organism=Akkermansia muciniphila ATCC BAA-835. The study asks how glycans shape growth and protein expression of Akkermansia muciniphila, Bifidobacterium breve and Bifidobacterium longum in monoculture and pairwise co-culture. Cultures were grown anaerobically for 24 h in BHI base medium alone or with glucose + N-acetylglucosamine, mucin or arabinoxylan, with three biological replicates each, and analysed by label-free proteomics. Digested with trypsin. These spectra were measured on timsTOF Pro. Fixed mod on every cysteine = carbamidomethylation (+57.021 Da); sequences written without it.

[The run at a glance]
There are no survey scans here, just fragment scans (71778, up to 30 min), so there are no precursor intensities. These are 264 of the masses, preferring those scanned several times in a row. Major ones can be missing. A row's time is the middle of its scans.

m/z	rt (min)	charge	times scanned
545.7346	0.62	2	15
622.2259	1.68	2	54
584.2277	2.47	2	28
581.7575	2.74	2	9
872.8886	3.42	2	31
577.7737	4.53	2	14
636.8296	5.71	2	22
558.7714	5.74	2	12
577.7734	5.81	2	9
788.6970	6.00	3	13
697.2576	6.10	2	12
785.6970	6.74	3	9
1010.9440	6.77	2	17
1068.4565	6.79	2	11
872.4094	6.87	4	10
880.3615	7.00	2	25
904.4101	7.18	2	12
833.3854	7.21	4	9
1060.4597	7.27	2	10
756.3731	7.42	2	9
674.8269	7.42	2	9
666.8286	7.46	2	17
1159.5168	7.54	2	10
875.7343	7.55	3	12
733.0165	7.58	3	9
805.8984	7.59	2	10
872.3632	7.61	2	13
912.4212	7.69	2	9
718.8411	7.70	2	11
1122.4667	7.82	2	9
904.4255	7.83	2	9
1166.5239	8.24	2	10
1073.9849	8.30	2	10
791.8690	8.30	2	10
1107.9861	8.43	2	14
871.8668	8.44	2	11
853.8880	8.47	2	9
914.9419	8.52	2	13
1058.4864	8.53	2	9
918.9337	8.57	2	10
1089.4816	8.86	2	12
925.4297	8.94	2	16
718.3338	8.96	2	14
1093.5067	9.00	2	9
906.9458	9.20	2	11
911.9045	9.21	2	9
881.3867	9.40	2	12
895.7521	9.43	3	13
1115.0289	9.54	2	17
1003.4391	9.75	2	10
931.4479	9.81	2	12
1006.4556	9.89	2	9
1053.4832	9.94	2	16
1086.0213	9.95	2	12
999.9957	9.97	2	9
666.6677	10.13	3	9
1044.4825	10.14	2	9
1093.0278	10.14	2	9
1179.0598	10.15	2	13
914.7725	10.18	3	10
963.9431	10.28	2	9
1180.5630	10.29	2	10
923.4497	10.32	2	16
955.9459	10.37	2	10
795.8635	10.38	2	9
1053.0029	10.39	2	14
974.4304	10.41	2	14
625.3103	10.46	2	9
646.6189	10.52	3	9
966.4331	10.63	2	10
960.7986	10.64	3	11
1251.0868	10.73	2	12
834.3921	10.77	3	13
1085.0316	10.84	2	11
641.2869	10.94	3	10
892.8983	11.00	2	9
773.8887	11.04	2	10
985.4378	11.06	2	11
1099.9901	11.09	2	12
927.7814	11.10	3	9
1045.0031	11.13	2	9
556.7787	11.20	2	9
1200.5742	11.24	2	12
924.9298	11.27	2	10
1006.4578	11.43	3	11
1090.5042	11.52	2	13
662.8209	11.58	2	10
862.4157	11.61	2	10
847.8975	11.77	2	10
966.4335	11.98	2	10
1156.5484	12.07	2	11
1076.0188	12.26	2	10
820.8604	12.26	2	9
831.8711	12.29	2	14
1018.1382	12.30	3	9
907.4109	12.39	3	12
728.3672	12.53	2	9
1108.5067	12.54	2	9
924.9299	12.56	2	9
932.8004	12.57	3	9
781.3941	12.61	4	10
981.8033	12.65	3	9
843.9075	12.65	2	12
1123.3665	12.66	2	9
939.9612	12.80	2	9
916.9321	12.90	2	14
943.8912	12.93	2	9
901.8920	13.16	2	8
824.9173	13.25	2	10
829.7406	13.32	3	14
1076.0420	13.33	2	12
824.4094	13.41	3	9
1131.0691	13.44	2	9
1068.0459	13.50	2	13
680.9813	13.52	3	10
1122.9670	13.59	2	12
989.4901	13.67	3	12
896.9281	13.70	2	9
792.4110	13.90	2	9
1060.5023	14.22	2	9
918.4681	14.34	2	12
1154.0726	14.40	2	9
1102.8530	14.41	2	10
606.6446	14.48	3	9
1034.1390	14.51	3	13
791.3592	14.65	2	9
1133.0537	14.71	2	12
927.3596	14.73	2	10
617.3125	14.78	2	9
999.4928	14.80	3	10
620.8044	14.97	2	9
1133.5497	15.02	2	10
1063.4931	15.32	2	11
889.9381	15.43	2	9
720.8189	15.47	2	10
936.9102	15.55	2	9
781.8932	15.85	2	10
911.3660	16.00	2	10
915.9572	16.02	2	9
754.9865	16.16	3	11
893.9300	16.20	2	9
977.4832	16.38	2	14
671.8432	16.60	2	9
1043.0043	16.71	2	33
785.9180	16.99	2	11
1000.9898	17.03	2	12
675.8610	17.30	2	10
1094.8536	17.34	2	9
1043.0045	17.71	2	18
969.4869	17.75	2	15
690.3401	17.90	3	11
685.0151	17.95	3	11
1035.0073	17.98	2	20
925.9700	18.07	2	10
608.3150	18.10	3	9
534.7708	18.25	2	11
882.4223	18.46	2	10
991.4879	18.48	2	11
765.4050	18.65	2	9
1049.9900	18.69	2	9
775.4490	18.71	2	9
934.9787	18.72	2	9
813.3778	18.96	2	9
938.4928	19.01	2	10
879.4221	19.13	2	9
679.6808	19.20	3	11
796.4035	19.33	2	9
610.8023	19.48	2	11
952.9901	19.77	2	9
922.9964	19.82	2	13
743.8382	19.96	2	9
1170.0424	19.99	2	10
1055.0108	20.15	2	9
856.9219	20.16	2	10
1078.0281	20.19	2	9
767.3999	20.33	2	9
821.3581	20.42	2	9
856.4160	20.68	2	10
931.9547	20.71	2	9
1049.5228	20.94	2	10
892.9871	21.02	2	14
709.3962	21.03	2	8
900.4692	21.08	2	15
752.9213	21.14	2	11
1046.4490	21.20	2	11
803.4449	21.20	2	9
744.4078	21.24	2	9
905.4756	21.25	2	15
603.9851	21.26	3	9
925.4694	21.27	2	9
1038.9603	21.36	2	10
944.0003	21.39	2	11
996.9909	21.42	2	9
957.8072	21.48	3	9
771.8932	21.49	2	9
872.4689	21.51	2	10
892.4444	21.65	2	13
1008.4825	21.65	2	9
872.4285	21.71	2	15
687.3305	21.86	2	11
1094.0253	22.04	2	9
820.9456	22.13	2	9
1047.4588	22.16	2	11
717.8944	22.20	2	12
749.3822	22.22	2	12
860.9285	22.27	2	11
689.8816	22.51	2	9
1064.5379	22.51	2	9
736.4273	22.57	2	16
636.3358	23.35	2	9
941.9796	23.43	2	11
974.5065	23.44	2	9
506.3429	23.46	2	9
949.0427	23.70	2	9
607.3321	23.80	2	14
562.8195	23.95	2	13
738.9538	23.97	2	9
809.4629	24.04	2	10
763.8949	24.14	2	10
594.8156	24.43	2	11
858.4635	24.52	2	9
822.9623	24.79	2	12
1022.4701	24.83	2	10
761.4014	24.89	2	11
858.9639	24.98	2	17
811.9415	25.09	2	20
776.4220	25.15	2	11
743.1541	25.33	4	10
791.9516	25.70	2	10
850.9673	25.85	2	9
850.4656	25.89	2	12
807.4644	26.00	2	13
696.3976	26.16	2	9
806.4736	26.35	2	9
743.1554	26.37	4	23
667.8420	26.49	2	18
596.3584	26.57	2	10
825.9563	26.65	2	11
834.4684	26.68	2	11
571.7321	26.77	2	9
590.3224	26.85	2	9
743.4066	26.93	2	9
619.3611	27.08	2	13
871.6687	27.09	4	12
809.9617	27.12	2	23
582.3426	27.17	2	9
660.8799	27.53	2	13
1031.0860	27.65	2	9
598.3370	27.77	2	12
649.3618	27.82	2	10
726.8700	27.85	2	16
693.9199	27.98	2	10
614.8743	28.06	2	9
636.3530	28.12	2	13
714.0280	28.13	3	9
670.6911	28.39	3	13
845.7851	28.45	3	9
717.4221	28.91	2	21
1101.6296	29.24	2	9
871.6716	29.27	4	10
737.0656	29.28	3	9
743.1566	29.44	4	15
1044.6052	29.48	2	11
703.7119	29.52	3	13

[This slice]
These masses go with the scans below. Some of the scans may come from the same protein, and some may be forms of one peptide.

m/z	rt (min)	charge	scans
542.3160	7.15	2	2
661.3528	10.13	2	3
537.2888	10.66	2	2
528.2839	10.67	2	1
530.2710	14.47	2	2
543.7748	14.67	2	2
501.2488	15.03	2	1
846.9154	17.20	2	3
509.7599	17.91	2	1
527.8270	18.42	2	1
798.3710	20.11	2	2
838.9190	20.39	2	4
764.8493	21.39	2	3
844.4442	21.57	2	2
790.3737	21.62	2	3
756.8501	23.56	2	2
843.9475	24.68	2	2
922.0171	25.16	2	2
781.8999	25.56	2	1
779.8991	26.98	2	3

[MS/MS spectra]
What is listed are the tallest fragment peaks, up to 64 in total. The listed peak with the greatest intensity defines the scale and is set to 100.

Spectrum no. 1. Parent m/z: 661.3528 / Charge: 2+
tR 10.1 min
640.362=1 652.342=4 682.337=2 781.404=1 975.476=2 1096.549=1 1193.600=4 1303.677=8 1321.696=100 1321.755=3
Proposed sequence: KPSEVVYGDVTK 0.90
Source protein: DNA-directed RNA polymerase subunit beta' (rpoC, B2UQY1)
Fragment assignments: 682.337 [y6] | 781.404 [y7] | 1096.549 [y10] | 1193.600 [y11] | 640.362 [b6] | 975.476 [b9] | 652.342 [precursor-H2O++] | 1321.696 [precursor]

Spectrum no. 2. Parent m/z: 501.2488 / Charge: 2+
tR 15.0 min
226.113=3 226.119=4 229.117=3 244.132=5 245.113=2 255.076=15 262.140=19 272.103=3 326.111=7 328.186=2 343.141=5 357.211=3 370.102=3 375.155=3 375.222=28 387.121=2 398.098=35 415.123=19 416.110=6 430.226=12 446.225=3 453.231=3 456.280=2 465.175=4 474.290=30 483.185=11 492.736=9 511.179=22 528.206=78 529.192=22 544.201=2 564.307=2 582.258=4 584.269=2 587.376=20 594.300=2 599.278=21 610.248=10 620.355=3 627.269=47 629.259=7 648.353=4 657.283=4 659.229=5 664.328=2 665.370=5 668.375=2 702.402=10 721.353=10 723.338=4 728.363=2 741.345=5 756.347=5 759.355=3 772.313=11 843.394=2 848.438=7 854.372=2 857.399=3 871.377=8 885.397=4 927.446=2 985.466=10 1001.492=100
Proposed sequence: [-17.0265]-QMGDIIWR 0.55
Source protein: DNA-directed RNA polymerase subunit beta' (rpoC, B2UQY1), if the peptide is right
Fragment assignments: 474.290 [y3] | 587.376 [y4] | 702.402 [y5] | 415.123 [b4] | 528.206 [b5] | 456.280 [y3-H2O] | 398.098 [b4-NH3] | 511.179 [b5-NH3] | 272.103 [a3] | 492.736 [precursor-NH3++]

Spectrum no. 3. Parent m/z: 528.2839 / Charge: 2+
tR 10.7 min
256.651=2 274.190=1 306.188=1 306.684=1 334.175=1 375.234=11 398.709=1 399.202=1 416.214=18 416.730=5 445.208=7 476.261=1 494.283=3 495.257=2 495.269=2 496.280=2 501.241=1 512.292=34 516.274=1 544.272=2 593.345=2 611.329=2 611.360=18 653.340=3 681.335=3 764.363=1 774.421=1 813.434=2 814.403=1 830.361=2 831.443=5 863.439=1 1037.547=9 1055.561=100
Proposed sequence: [-18.0106]-ELGYVHTVR 0.75
Source protein: DNA-directed RNA polymerase subunit beta' (rpoC, B2UQY1), if the peptide is right
Fragment assignments: 274.190 [y2] | 375.234 [y3] | 512.292 [y4] | 256.651 [y4++] | 611.360 [y5] | 306.188 [y5++] | 774.421 [y6] | 831.443 [y7] | 445.208 [b4] | 544.272 [b5] | 681.335 [b6] | 494.283 [y4-H2O] | 495.269 [y4-NH3] | 593.345 [y5-H2O] | 813.434 [y7-H2O] | 764.363 [b7-H2O] | 863.439 [b8-H2O] | 653.340 [a6] | 1055.561 [precursor] | 334.175 [int. LGY] | 501.241 [int. YVHT]

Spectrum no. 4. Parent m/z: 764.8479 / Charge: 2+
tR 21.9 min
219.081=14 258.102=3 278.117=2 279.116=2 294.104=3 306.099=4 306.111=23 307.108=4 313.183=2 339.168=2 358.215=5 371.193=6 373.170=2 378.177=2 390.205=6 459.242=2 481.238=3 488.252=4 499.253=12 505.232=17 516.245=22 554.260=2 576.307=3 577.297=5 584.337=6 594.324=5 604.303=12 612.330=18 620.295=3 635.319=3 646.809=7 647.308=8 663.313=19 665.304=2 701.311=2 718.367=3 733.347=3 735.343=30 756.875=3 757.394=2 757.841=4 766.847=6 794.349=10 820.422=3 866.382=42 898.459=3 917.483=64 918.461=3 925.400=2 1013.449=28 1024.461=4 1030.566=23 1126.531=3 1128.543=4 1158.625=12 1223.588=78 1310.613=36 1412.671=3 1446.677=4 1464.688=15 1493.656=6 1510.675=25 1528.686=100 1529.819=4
Proposed sequence: M[+15.9949]ASPLFMMVDSGAR 0.99
Source protein: DNA-directed RNA polymerase subunit beta' (rpoC, B2UQY1)
Fragment assignments: 390.205 [y4] | 505.232 [y5] | 604.303 [y6] | 735.343 [y7] | 866.382 [y8] | 1013.449 [y9] | 1126.531 [y10] | 1223.588 [y11] | 1310.613 [y12] | 219.081 [b2] | 306.111 [b3] | 516.245 [b5] | 663.313 [b6] | 794.349 [b7] | 925.400 [b8] | 1024.461 [b9] | 646.809 [y12-H2O++] | 647.308 [y12-NH3++] | 278.117 [a3] | 488.252 [a5] | 635.319 [a6] | 1528.686 [precursor] | 279.116 [int. FM]
Probable co-eluting peptide: ADALQLPLMTSVNR [z=2] - 371.193 [b4] | 576.307 [y5] | 612.330 [b6] | 917.483 [y8] | 1030.566 [y9] | 1158.625 [y10]

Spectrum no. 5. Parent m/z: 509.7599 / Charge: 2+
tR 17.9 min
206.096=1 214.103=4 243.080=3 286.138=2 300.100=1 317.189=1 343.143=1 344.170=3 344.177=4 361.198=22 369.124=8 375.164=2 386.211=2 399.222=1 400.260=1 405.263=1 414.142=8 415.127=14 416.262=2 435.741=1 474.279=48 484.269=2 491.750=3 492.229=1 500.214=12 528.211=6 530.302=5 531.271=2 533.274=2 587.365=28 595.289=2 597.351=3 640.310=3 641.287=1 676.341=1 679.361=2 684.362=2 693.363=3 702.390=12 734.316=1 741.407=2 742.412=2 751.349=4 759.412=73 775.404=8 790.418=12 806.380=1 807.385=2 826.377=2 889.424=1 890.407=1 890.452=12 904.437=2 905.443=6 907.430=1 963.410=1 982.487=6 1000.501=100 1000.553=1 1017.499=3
Proposed sequence: QMGDIIWR 0.99
Source protein: DNA-directed RNA polymerase subunit beta' (rpoC, B2UQY1)
Fragment assignments: 361.198 [y2] | 474.279 [y3] | 587.365 [y4] | 702.390 [y5] | 759.412 [y6] | 890.452 [y7] | 344.170 [y2-NH3] | 741.407 [y6-H2O] | 243.080 [b2-NH3] | 300.100 [b3-NH3] | 414.142 [b4-H2O] | 415.127 [b4-NH3] | 528.211 [b5-NH3] | 640.310 [b6-H2O] | 286.138 [int. GDI] | 399.222 [int. GDII]

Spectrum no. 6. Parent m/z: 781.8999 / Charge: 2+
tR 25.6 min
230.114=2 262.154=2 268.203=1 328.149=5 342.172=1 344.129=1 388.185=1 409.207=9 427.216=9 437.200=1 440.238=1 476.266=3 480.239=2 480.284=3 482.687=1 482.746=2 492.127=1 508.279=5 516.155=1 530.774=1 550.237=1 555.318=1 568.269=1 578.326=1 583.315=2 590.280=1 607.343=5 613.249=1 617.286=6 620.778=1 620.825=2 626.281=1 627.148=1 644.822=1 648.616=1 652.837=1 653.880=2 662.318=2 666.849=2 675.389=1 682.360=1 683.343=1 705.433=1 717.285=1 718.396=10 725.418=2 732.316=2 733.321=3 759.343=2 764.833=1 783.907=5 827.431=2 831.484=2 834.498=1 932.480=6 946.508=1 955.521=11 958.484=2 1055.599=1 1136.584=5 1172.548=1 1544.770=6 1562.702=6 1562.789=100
Proposed sequence: TPEVW[+3.9949]DILEEVTK 0.90
Source protein: DNA-directed RNA polymerase subunit beta' (rpoC, B2UQY1)
Fragment assignments: 476.266 [y4] | 718.396 [y6] | 831.484 [y7] | 946.508 [y8] | 1136.584 [y9] | 328.149 [b3] | 427.216 [b4] | 617.286 [b5] | 732.316 [b6] | 958.484 [b8] | 409.207 [b4-H2O] | 1562.789 [precursor]

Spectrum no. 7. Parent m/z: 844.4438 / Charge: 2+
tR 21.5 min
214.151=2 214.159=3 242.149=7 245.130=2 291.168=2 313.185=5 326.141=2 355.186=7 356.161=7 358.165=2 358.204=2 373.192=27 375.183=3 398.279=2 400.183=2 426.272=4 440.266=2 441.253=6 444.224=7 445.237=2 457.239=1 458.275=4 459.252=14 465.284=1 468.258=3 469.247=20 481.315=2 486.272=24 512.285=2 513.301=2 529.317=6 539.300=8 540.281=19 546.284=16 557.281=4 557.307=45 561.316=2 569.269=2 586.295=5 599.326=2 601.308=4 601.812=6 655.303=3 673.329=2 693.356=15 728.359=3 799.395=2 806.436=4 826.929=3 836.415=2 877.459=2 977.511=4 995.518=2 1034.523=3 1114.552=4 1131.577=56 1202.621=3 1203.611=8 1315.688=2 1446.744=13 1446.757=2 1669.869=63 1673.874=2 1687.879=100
Proposed sequence: QLMLAPNNIFSPASGK 0.99
Source protein: DNA-directed RNA polymerase subunit beta' (rpoC, B2UQY1)
Fragment assignments: 291.168 [y3] | 459.252 [y5] | 546.284 [y6] | 693.356 [y7] | 806.436 [y8] | 1034.523 [y10] | 1131.577 [y11] | 1202.621 [y12] | 601.812 [y12++] | 1315.688 [y13] | 1446.744 [y14] | 242.149 [b2] | 373.192 [b3] | 486.272 [b4] | 557.307 [b5] | 995.518 [b9] | 441.253 [y5-H2O] | 1114.552 [y11-NH3] | 557.281 [y11-H2O++] | 355.186 [b3-H2O] | 356.161 [b3-NH3] | 468.258 [b4-H2O] | 469.247 [b4-NH3] | 539.300 [b5-H2O] | 540.281 [b5-NH3] | 977.511 [b9-H2O] | 214.159 [a2] | 458.275 [a4] | 529.317 [a5] | 1687.879 [precursor] | 245.130 [int. LM] | 586.295 [int. PNNIF] | 673.329 [int. PNNIFS]

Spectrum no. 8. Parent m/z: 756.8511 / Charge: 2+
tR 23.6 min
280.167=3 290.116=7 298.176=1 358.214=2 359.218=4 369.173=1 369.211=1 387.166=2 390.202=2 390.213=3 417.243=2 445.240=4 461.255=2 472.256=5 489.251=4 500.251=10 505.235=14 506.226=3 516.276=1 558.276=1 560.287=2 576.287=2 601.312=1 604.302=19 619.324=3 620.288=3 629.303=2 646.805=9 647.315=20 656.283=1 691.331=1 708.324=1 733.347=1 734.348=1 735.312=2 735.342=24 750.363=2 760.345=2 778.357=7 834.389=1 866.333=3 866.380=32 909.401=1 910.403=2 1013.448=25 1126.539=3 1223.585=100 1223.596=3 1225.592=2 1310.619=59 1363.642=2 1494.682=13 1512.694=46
Relative to scan 4, the neutral mass is about 15.99 Da lighter. Shared peaks include scan 4's y5, y6, y7, y8, y9, y10, y11 and y12. Moved by the same mass: that scan's b3 to 290.116, b5 to 500.251, b6 to 647.315, b7 to 778.357, b8 to 909.401.
Proposed sequence: MASPLFMMVDSGAR 0.99
Source protein: DNA-directed RNA polymerase subunit beta' (rpoC, B2UQY1)
Fragment assignments: 390.213 [y4] | 505.235 [y5] | 604.302 [y6] | 735.342 [y7] | 866.380 [y8] | 1013.448 [y9] | 1126.539 [y10] | 1223.596 [y11] | 1310.619 [y12] | 691.331 [y13++] | 290.116 [b3] | 387.166 [b4] | 500.251 [b5] | 647.315 [b6] | 778.357 [b7] | 909.401 [b8] | 646.805 [y12-H2O++] | 1363.642 [y13-H2O] | 629.303 [b6-H2O] | 760.345 [b7-H2O] | 472.256 [a5] | 619.324 [a6] | 750.363 [a7] | 1512.694 [precursor] | 298.176 [int. SPL] | 358.214 [int. PLF] | 369.211 [int. ASPL] | 445.240 [int. SPLF] | 489.251 [int. PLFM] | 620.288 [int. PLFMM]

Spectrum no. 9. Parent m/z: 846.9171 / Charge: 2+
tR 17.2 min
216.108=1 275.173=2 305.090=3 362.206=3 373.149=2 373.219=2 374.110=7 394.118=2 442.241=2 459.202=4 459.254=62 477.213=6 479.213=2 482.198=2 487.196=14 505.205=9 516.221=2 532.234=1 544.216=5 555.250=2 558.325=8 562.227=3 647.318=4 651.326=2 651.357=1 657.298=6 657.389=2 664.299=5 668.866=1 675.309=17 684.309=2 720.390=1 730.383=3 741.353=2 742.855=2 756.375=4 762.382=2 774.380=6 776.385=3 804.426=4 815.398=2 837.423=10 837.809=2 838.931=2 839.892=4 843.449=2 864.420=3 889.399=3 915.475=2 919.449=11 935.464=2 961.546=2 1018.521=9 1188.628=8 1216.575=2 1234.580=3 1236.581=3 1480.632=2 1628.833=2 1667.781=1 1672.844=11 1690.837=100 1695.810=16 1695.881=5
Proposed sequence: SGCSIGIVDM[+15.9949]VVPSQK 0.99
Source protein: DNA-directed RNA polymerase subunit beta' (rpoC, B2UQY1)
Fragment assignments: 275.173 [y2] | 362.206 [y3] | 459.254 [y4] | 558.325 [y5] | 657.389 [y6] | 804.426 [y7] | 919.449 [y8] | 1018.521 [y9] | 1188.628 [y11] | 651.357 [y12++] | 305.090 [b3] | 505.205 [b5] | 562.227 [b6] | 675.309 [b7] | 774.380 [b8] | 889.399 [b9] | 1234.580 [b12] | 374.110 [b4-H2O] | 487.196 [b5-H2O] | 544.216 [b6-H2O] | 657.298 [b7-H2O] | 756.375 [b8-H2O] | 1216.575 [b12-H2O] | 477.213 [a5] | 647.318 [a7]

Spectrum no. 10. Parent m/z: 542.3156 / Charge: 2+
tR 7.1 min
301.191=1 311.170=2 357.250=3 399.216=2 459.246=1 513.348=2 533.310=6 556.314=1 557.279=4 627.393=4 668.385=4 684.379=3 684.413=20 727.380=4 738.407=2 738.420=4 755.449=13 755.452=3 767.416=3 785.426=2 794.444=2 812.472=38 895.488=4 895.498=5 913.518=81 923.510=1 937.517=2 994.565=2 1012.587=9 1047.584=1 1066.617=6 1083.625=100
Proposed sequence: AVTGAGNRPLK 0.99
Source protein: DNA-directed RNA polymerase subunit beta' (rpoC, B2UQY1)
Fragment assignments: 357.250 [y3] | 513.348 [y4] | 627.393 [y5] | 684.413 [y6] | 755.452 [y7] | 812.472 [y8] | 913.518 [y9] | 1012.587 [y10] | 727.380 [b8] | 937.517 [b10] | 738.420 [y7-NH3] | 895.498 [y9-H2O] | 994.565 [y10-H2O] | 311.170 [b4-H2O] | 533.310 [precursor-H2O++] | 1083.625 [precursor]

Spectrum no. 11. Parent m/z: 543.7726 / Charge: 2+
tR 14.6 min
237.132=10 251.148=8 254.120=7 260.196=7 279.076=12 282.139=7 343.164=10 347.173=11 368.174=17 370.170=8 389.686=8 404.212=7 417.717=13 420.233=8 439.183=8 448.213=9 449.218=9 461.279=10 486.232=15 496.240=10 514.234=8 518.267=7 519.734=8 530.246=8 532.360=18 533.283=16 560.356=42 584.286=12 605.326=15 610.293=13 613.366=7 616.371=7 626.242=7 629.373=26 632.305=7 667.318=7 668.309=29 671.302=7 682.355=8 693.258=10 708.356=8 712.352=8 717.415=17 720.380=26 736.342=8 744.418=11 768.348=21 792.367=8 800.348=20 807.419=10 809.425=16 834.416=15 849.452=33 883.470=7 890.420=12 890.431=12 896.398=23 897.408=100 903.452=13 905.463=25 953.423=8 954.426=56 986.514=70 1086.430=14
Proposed sequence: LHPLVCNAY 0.70
Source protein: DNA-directed RNA polymerase subunit beta' (rpoC, B2UQY1), if the peptide is right
Fragment assignments: 251.148 [b2] | 461.279 [b4] | 560.356 [b5] | 720.380 [b6] | 834.416 [b7] | 417.717 [b7++] | 905.463 [b8] | 532.360 [a5]

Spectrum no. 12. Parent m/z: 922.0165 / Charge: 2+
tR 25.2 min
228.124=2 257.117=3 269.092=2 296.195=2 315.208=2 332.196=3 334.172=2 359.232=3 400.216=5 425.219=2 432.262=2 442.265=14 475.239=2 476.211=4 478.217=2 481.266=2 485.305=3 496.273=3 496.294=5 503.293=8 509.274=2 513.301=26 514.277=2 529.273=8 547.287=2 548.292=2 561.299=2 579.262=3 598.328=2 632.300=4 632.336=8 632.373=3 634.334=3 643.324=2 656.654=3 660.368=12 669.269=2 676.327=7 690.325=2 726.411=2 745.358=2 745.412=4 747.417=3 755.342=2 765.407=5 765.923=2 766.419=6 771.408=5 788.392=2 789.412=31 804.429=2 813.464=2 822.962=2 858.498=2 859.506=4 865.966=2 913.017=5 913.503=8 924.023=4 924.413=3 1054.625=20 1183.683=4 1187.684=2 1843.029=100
Proposed sequence: LSIQAFEPVLIEGSAIR 0.99
Source protein: DNA-directed RNA polymerase subunit beta' (rpoC, B2UQY1)
Fragment assignments: 503.293 [y5] | 632.336 [y6] | 745.412 [y7] | 858.498 [y8] | 1054.625 [y10] | 1183.683 [y11] | 765.407 [y14++] | 442.265 [b4] | 513.301 [b5] | 660.368 [b6] | 789.412 [b7] | 296.195 [b3-H2O] | 496.273 [b5-NH3] | 771.408 [b7-H2O] | 485.305 [a5] | 632.373 [a6] | 913.017 [precursor-H2O++] | 913.503 [precursor-NH3++] | 1843.029 [precursor] | 400.216 [int. SIQA] | 476.211 [int. QAFE]

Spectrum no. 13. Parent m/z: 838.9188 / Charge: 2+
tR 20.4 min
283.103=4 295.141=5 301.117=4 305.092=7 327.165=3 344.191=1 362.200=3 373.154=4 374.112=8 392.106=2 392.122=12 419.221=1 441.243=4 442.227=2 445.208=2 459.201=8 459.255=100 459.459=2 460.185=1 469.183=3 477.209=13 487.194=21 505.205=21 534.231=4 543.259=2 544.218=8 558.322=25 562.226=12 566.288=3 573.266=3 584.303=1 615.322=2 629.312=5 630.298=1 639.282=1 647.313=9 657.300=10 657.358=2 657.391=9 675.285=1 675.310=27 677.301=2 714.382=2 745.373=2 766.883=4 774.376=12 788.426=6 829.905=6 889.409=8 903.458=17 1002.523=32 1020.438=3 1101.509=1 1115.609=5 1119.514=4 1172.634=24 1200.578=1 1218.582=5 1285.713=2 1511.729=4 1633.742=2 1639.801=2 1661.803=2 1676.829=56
Compared with scan 9, this peptide measures about 16.00 Da lighter. Recurring here: that scan's b6, b7, b8, b9, y3, y4, y5 and y6. Moved by the same mass: scan 9's b12 to 1218.582, y7 to 788.426, y8 to 903.458, y9 to 1002.523, y11 to 1172.634.
Proposed sequence: SGCSIGIVDMVVPSQK 0.99
Source protein: DNA-directed RNA polymerase subunit beta' (rpoC, B2UQY1)
Fragment assignments: 362.200 [y3] | 459.255 [y4] | 558.322 [y5] | 657.391 [y6] | 788.426 [y7] | 903.458 [y8] | 1002.523 [y9] | 1115.609 [y10] | 1172.634 [y11] | 1285.713 [y12] | 305.092 [b3] | 392.122 [b4] | 505.205 [b5] | 562.226 [b6] | 675.310 [b7] | 774.376 [b8] | 889.409 [b9] | 1020.438 [b10] | 1119.514 [b11] | 1218.582 [b12] | 344.191 [y3-H2O] | 441.243 [y4-H2O] | 442.227 [y4-NH3] | 374.112 [b4-H2O] | 487.194 [b5-H2O] | 544.218 [b6-H2O] | 657.300 [b7-H2O] | 1101.509 [b11-H2O] | 1200.578 [b12-H2O] | 477.209 [a5] | 534.231 [a6] | 647.313 [a7] | 829.905 [precursor-H2O++] | 1676.829 [precursor] | 445.208 [int. VDMV]

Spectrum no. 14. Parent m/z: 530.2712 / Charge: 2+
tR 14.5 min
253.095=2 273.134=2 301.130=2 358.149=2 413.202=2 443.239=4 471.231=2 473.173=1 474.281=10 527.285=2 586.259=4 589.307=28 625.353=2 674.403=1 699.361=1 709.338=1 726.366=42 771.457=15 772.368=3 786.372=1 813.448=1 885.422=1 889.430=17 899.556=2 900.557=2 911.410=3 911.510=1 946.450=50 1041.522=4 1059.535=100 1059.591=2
Proposed sequence: IGYHDWIR 0.99
Source protein: DNA-directed RNA polymerase subunit beta' (rpoC, B2UQY1)
Fragment assignments: 474.281 [y3] | 589.307 [y4] | 726.366 [y5] | 889.430 [y6] | 946.450 [y7] | 471.231 [b4] | 586.259 [b5] | 885.422 [b7] | 709.338 [y5-NH3] | 443.239 [a4] | 1059.535 [precursor] | 253.095 [int. HD] | 273.134 [int. YH-CO] | 301.130 [int. YH] | 358.149 [int. GYH] | 473.173 [int. GYHD]

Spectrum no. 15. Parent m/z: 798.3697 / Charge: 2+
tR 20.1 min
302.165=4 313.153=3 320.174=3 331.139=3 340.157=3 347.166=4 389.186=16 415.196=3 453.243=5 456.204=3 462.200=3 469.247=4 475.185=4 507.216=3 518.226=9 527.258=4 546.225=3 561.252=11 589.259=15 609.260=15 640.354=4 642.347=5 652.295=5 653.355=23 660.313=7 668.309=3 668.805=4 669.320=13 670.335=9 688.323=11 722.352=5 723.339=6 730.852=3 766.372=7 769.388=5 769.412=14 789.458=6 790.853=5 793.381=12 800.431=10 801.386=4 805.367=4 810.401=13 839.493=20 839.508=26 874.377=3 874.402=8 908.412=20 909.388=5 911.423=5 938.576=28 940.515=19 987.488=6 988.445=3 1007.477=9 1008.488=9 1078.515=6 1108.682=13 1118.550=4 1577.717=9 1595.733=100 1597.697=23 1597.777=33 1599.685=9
Proposed sequence: M[+15.9949]LQEAVDALFDN[+0.9840]GR 0.95
Source protein: DNA-directed RNA polymerase subunit beta' (rpoC, B2UQY1)
Fragment assignments: 347.166 [y3] | 462.200 [y4] | 609.260 [y5] | 722.352 [y6] | 793.381 [y7] | 908.412 [y8] | 1007.477 [y9] | 1078.515 [y10] | 668.309 [y12++] | 389.186 [b3] | 518.226 [b4] | 589.259 [b5] | 688.323 [b6] | 874.402 [b8] | 987.488 [b9] | 670.335 [b6-H2O] | 810.401 [b8-CH4SO] | 766.372 [precursor-CH4SO++] | 1595.733 [precursor] | 668.805 [y12++ isotope] | 1008.488 [y9 isotope]

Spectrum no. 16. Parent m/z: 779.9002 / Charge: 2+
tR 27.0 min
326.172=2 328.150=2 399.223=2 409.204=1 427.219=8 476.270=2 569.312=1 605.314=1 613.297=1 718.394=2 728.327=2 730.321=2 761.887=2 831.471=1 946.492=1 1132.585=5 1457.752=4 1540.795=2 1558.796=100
Against scan 6, this peptide measures about 4.00 Da lighter. The peaks in common include scan 6's b3, b4, y4, y6 and y7. Shifted by that mass: scan 6's b5 to 613.297, b6 to 728.327, y9 to 1132.585.
Proposed sequence: TPEVWDILEEVTK 0.99
Source protein: DNA-directed RNA polymerase subunit beta' (rpoC, B2UQY1)
Fragment assignments: 476.270 [y4] | 605.314 [y5] | 718.394 [y6] | 831.471 [y7] | 1132.585 [y9] | 1457.752 [y12] | 328.150 [b3] | 427.219 [b4] | 613.297 [b5] | 728.327 [b6] | 409.204 [b4-H2O] | 399.223 [a4] | 1558.796 [precursor] | 326.172 [int. PEV]

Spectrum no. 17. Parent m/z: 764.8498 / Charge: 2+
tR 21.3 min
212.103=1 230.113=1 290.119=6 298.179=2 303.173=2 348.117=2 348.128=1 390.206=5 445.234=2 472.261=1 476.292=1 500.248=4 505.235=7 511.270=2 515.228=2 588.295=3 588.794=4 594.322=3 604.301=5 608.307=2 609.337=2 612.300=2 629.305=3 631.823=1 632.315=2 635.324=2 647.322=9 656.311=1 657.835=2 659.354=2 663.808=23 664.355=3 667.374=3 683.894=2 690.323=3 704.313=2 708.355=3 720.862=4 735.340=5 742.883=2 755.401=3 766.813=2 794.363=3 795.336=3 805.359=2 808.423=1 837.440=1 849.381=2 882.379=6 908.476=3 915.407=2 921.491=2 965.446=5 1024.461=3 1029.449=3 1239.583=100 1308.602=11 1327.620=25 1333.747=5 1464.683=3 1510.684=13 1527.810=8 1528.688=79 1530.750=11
The same precursor as scan 4. A modification may sit on another residue here, which would move the fragments between the two sites. The peaks in common include that scan's b7, b9, y4, y5, y6 and y7.
Proposed sequence: MASPLFM[+15.9949]MVDSGAR 0.99
Source protein: DNA-directed RNA polymerase subunit beta' (rpoC, B2UQY1)
Fragment assignments: 303.173 [y3] | 390.206 [y4] | 505.235 [y5] | 604.301 [y6] | 735.340 [y7] | 882.379 [y8] | 1029.449 [y9] | 515.228 [y9++] | 1239.583 [y11] | 663.808 [y12++] | 290.119 [b3] | 500.248 [b5] | 647.322 [b6] | 794.363 [b7] | 1024.461 [b9] | 965.446 [y9-CH4SO] | 1308.602 [y12-H2O] | 690.323 [y13-H2O++] | 629.305 [b6-H2O] | 472.261 [a5] | 1528.688 [precursor]

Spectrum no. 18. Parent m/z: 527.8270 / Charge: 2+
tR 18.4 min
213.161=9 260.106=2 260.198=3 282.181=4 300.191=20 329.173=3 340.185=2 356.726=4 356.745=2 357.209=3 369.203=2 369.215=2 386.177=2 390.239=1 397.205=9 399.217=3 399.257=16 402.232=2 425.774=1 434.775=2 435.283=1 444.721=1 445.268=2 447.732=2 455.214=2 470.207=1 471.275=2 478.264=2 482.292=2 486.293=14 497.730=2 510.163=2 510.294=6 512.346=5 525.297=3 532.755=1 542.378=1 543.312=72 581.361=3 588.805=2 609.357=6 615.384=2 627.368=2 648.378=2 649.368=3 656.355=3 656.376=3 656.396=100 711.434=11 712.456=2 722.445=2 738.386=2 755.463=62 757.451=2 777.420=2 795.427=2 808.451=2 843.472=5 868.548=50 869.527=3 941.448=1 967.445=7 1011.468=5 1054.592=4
Proposed sequence: SVIVIGPELK 0.99
Source protein: DNA-directed RNA polymerase subunit beta' (rpoC, B2UQY1)
Fragment assignments: 260.198 [y2] | 486.293 [y4] | 543.312 [y5] | 656.396 [y6] | 755.463 [y7] | 868.548 [y8] | 434.775 [y8++] | 300.191 [b3] | 399.257 [b4] | 512.346 [b5] | 525.297 [y5-H2O] | 425.774 [y8-H2O++] | 282.181 [b3-H2O] | 213.161 [int. VI] | 340.185 [int. PEL] | 397.205 [int. IGPE]

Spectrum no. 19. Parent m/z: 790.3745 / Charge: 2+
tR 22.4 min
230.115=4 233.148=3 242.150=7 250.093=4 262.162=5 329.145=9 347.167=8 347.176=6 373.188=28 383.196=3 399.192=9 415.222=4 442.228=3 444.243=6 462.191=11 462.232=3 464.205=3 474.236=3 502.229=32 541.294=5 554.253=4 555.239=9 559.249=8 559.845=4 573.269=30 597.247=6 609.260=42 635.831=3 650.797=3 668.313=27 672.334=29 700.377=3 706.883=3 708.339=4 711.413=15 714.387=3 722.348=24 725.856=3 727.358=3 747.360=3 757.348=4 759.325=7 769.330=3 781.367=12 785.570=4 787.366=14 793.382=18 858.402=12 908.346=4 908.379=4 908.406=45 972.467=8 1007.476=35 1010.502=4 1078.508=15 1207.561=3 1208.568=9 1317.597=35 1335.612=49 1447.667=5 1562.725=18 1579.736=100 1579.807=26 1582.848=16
Compared with scan 15, the neutral mass is about 15.99 Da lighter. Shared peaks include that scan's y4, y5, y6, y7, y8, y9, y10 and y12++. Shifted by that mass: that scan's b3 to 373.188, b4 to 502.229, b5 to 573.269, b6 to 672.334, b8 to 858.402.
Proposed sequence: MLQEAVDALFDN[+0.9840]GR 0.95
Source protein: DNA-directed RNA polymerase subunit beta' (rpoC, B2UQY1)
Fragment assignments: 347.167 [y3] | 462.191 [y4] | 609.260 [y5] | 722.348 [y6] | 793.382 [y7] | 908.406 [y8] | 1007.476 [y9] | 1078.508 [y10] | 1207.561 [y11] | 1335.612 [y12] | 668.313 [y12++] | 373.188 [b3] | 502.229 [b4] | 573.269 [b5] | 672.334 [b6] | 787.366 [b7] | 858.402 [b8] | 1317.597 [y12-H2O] | 474.236 [a4] | 781.367 [precursor-H2O++] | 1579.736 [precursor] | 242.150 [int. LQ] | 329.145 [int. QEA] | 442.228 [int. LQEA]

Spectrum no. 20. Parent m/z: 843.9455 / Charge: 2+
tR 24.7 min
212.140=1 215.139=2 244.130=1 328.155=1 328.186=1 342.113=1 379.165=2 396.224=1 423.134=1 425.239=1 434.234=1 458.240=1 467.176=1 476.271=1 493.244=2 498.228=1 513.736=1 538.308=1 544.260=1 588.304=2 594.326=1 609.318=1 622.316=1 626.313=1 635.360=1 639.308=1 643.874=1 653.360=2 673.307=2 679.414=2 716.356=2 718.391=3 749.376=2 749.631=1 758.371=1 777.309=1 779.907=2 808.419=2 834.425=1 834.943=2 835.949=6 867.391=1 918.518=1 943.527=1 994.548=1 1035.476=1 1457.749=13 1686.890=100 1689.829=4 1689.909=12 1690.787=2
Relative to scan 16, this peptide measures about 128.09 Da heavier. The peaks in common include scan 16's y4, y6 and y12.
Proposed sequence: KTPEVWDILEEVTK 0.90
Source protein: DNA-directed RNA polymerase subunit beta' (rpoC, B2UQY1)
Fragment assignments: 476.271 [y4] | 718.391 [y6] | 1457.749 [y12] | 779.907 [y13++] | 212.140 [b2-H2O] | 834.943 [precursor-H2O++] | 1686.890 [precursor]

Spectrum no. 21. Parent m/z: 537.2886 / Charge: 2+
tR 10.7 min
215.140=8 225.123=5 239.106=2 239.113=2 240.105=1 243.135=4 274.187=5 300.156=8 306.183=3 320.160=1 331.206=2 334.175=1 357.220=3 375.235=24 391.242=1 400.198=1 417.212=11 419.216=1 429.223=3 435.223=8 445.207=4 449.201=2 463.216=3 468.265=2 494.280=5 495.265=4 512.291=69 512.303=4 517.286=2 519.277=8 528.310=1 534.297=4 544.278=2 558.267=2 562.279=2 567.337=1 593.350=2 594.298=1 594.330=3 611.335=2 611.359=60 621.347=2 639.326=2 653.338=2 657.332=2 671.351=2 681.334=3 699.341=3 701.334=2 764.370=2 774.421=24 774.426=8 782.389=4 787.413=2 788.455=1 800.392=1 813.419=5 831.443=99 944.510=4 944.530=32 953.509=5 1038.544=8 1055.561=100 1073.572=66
Proposed sequence: ELGYVHTVR 0.99
Source protein: DNA-directed RNA polymerase subunit beta' (rpoC, B2UQY1)
Fragment assignments: 274.187 [y2] | 375.235 [y3] | 512.291 [y4] | 611.359 [y5] | 306.183 [y5++] | 774.426 [y6] | 831.443 [y7] | 944.530 [y8] | 243.135 [b2] | 300.156 [b3] | 463.216 [b4] | 562.279 [b5] | 699.341 [b6] | 800.392 [b7] | 357.220 [y3-H2O] | 494.280 [y4-H2O] | 495.265 [y4-NH3] | 593.350 [y5-H2O] | 594.330 [y5-NH3] | 225.123 [b2-H2O] | 445.207 [b4-H2O] | 544.278 [b5-H2O] | 681.334 [b6-H2O] | 782.389 [b7-H2O] | 215.140 [a2] | 435.223 [a4] | 671.351 [a6] | 1073.572 [precursor] | 239.113 [int. HT] | 320.160 [int. GYV] | 334.175 [int. LGY] | 400.198 [int. YVH]

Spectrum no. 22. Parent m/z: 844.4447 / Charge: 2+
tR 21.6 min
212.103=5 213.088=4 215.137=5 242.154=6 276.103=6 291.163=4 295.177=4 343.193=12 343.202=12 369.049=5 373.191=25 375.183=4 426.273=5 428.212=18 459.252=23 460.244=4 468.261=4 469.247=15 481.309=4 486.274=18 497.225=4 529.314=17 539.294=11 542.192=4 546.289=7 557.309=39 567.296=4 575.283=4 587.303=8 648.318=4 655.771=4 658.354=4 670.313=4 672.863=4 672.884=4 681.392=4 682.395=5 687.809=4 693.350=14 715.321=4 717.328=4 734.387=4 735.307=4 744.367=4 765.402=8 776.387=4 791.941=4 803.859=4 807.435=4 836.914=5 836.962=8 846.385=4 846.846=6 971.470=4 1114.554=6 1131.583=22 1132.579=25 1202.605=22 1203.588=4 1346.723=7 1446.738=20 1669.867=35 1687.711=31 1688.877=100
The same precursor as scan 7 and at about the same time. Shared peaks include that scan's b5, y3, y5, y6, y7, y11, y12 and y14.
Proposed sequence: QLMLAPNNIFSPASGK 0.99
Source protein: DNA-directed RNA polymerase subunit beta' (rpoC, B2UQY1)
Fragment assignments: 291.163 [y3] | 459.252 [y5] | 546.289 [y6] | 693.350 [y7] | 1131.583 [y11] | 1202.605 [y12] | 658.354 [y13++] | 1446.738 [y14] | 242.154 [b2] | 373.191 [b3] | 486.274 [b4] | 557.309 [b5] | 1114.554 [y11-NH3] | 468.261 [b4-H2O] | 469.247 [b4-NH3] | 539.294 [b5-H2O] | 529.314 [a5] | 1132.579 [y11 isotope]

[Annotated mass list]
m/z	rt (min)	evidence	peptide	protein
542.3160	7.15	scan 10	AVTGAGNRPLK	rpoC
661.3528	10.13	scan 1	KPSEVVYGDVTK	rpoC
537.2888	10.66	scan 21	ELGYVHTVR	rpoC
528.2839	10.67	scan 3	[-18.0106]-ELGYVHTVR (uncertain)	rpoC, if the peptide is right
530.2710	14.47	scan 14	IGYHDWIR	rpoC
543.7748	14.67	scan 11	LHPLVCNAY (uncertain)	rpoC, if the peptide is right
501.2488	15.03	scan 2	[-17.0265]-QMGDIIWR (uncertain)	rpoC, if the peptide is right
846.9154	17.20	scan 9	SGCSIGIVDM[+15.9949]VVPSQK	rpoC
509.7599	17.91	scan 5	QMGDIIWR	rpoC
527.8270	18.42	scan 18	SVIVIGPELK	rpoC
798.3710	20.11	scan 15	M[+15.9949]LQEAVDALFDN[+0.9840]GR	rpoC
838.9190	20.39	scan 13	SGCSIGIVDMVVPSQK	rpoC
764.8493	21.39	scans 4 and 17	M[+15.9949]ASPLFMMVDSGAR	rpoC
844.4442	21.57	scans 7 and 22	QLMLAPNNIFSPASGK	rpoC
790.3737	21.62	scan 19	MLQEAVDALFDN[+0.9840]GR	rpoC
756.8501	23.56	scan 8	MASPLFMMVDSGAR	rpoC
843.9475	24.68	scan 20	KTPEVWDILEEVTK	rpoC
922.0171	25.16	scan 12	LSIQAFEPVLIEGSAIR	rpoC
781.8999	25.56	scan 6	TPEVW[+3.9949]DILEEVTK	rpoC
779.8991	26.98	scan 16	TPEVWDILEEVTK	rpoC

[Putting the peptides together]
- Scans 1, 4, 5, 6, 7, 8, 9, 10, 12, 13, 14, 15, 16, 17, 18, 19, 20, 21 and 22: 13 peptides of DNA-directed RNA polymerase subunit beta' (rpoC, B2UQY1). These scans cover residues 302-315, 319-329, 357-366, 391-399, 408-421, 436-452, 486-501, 553-560, 569-580, 611-618, 646-661 and 720-733 of its 1398 residues. Scans 2, 3 and 11 may belong here too.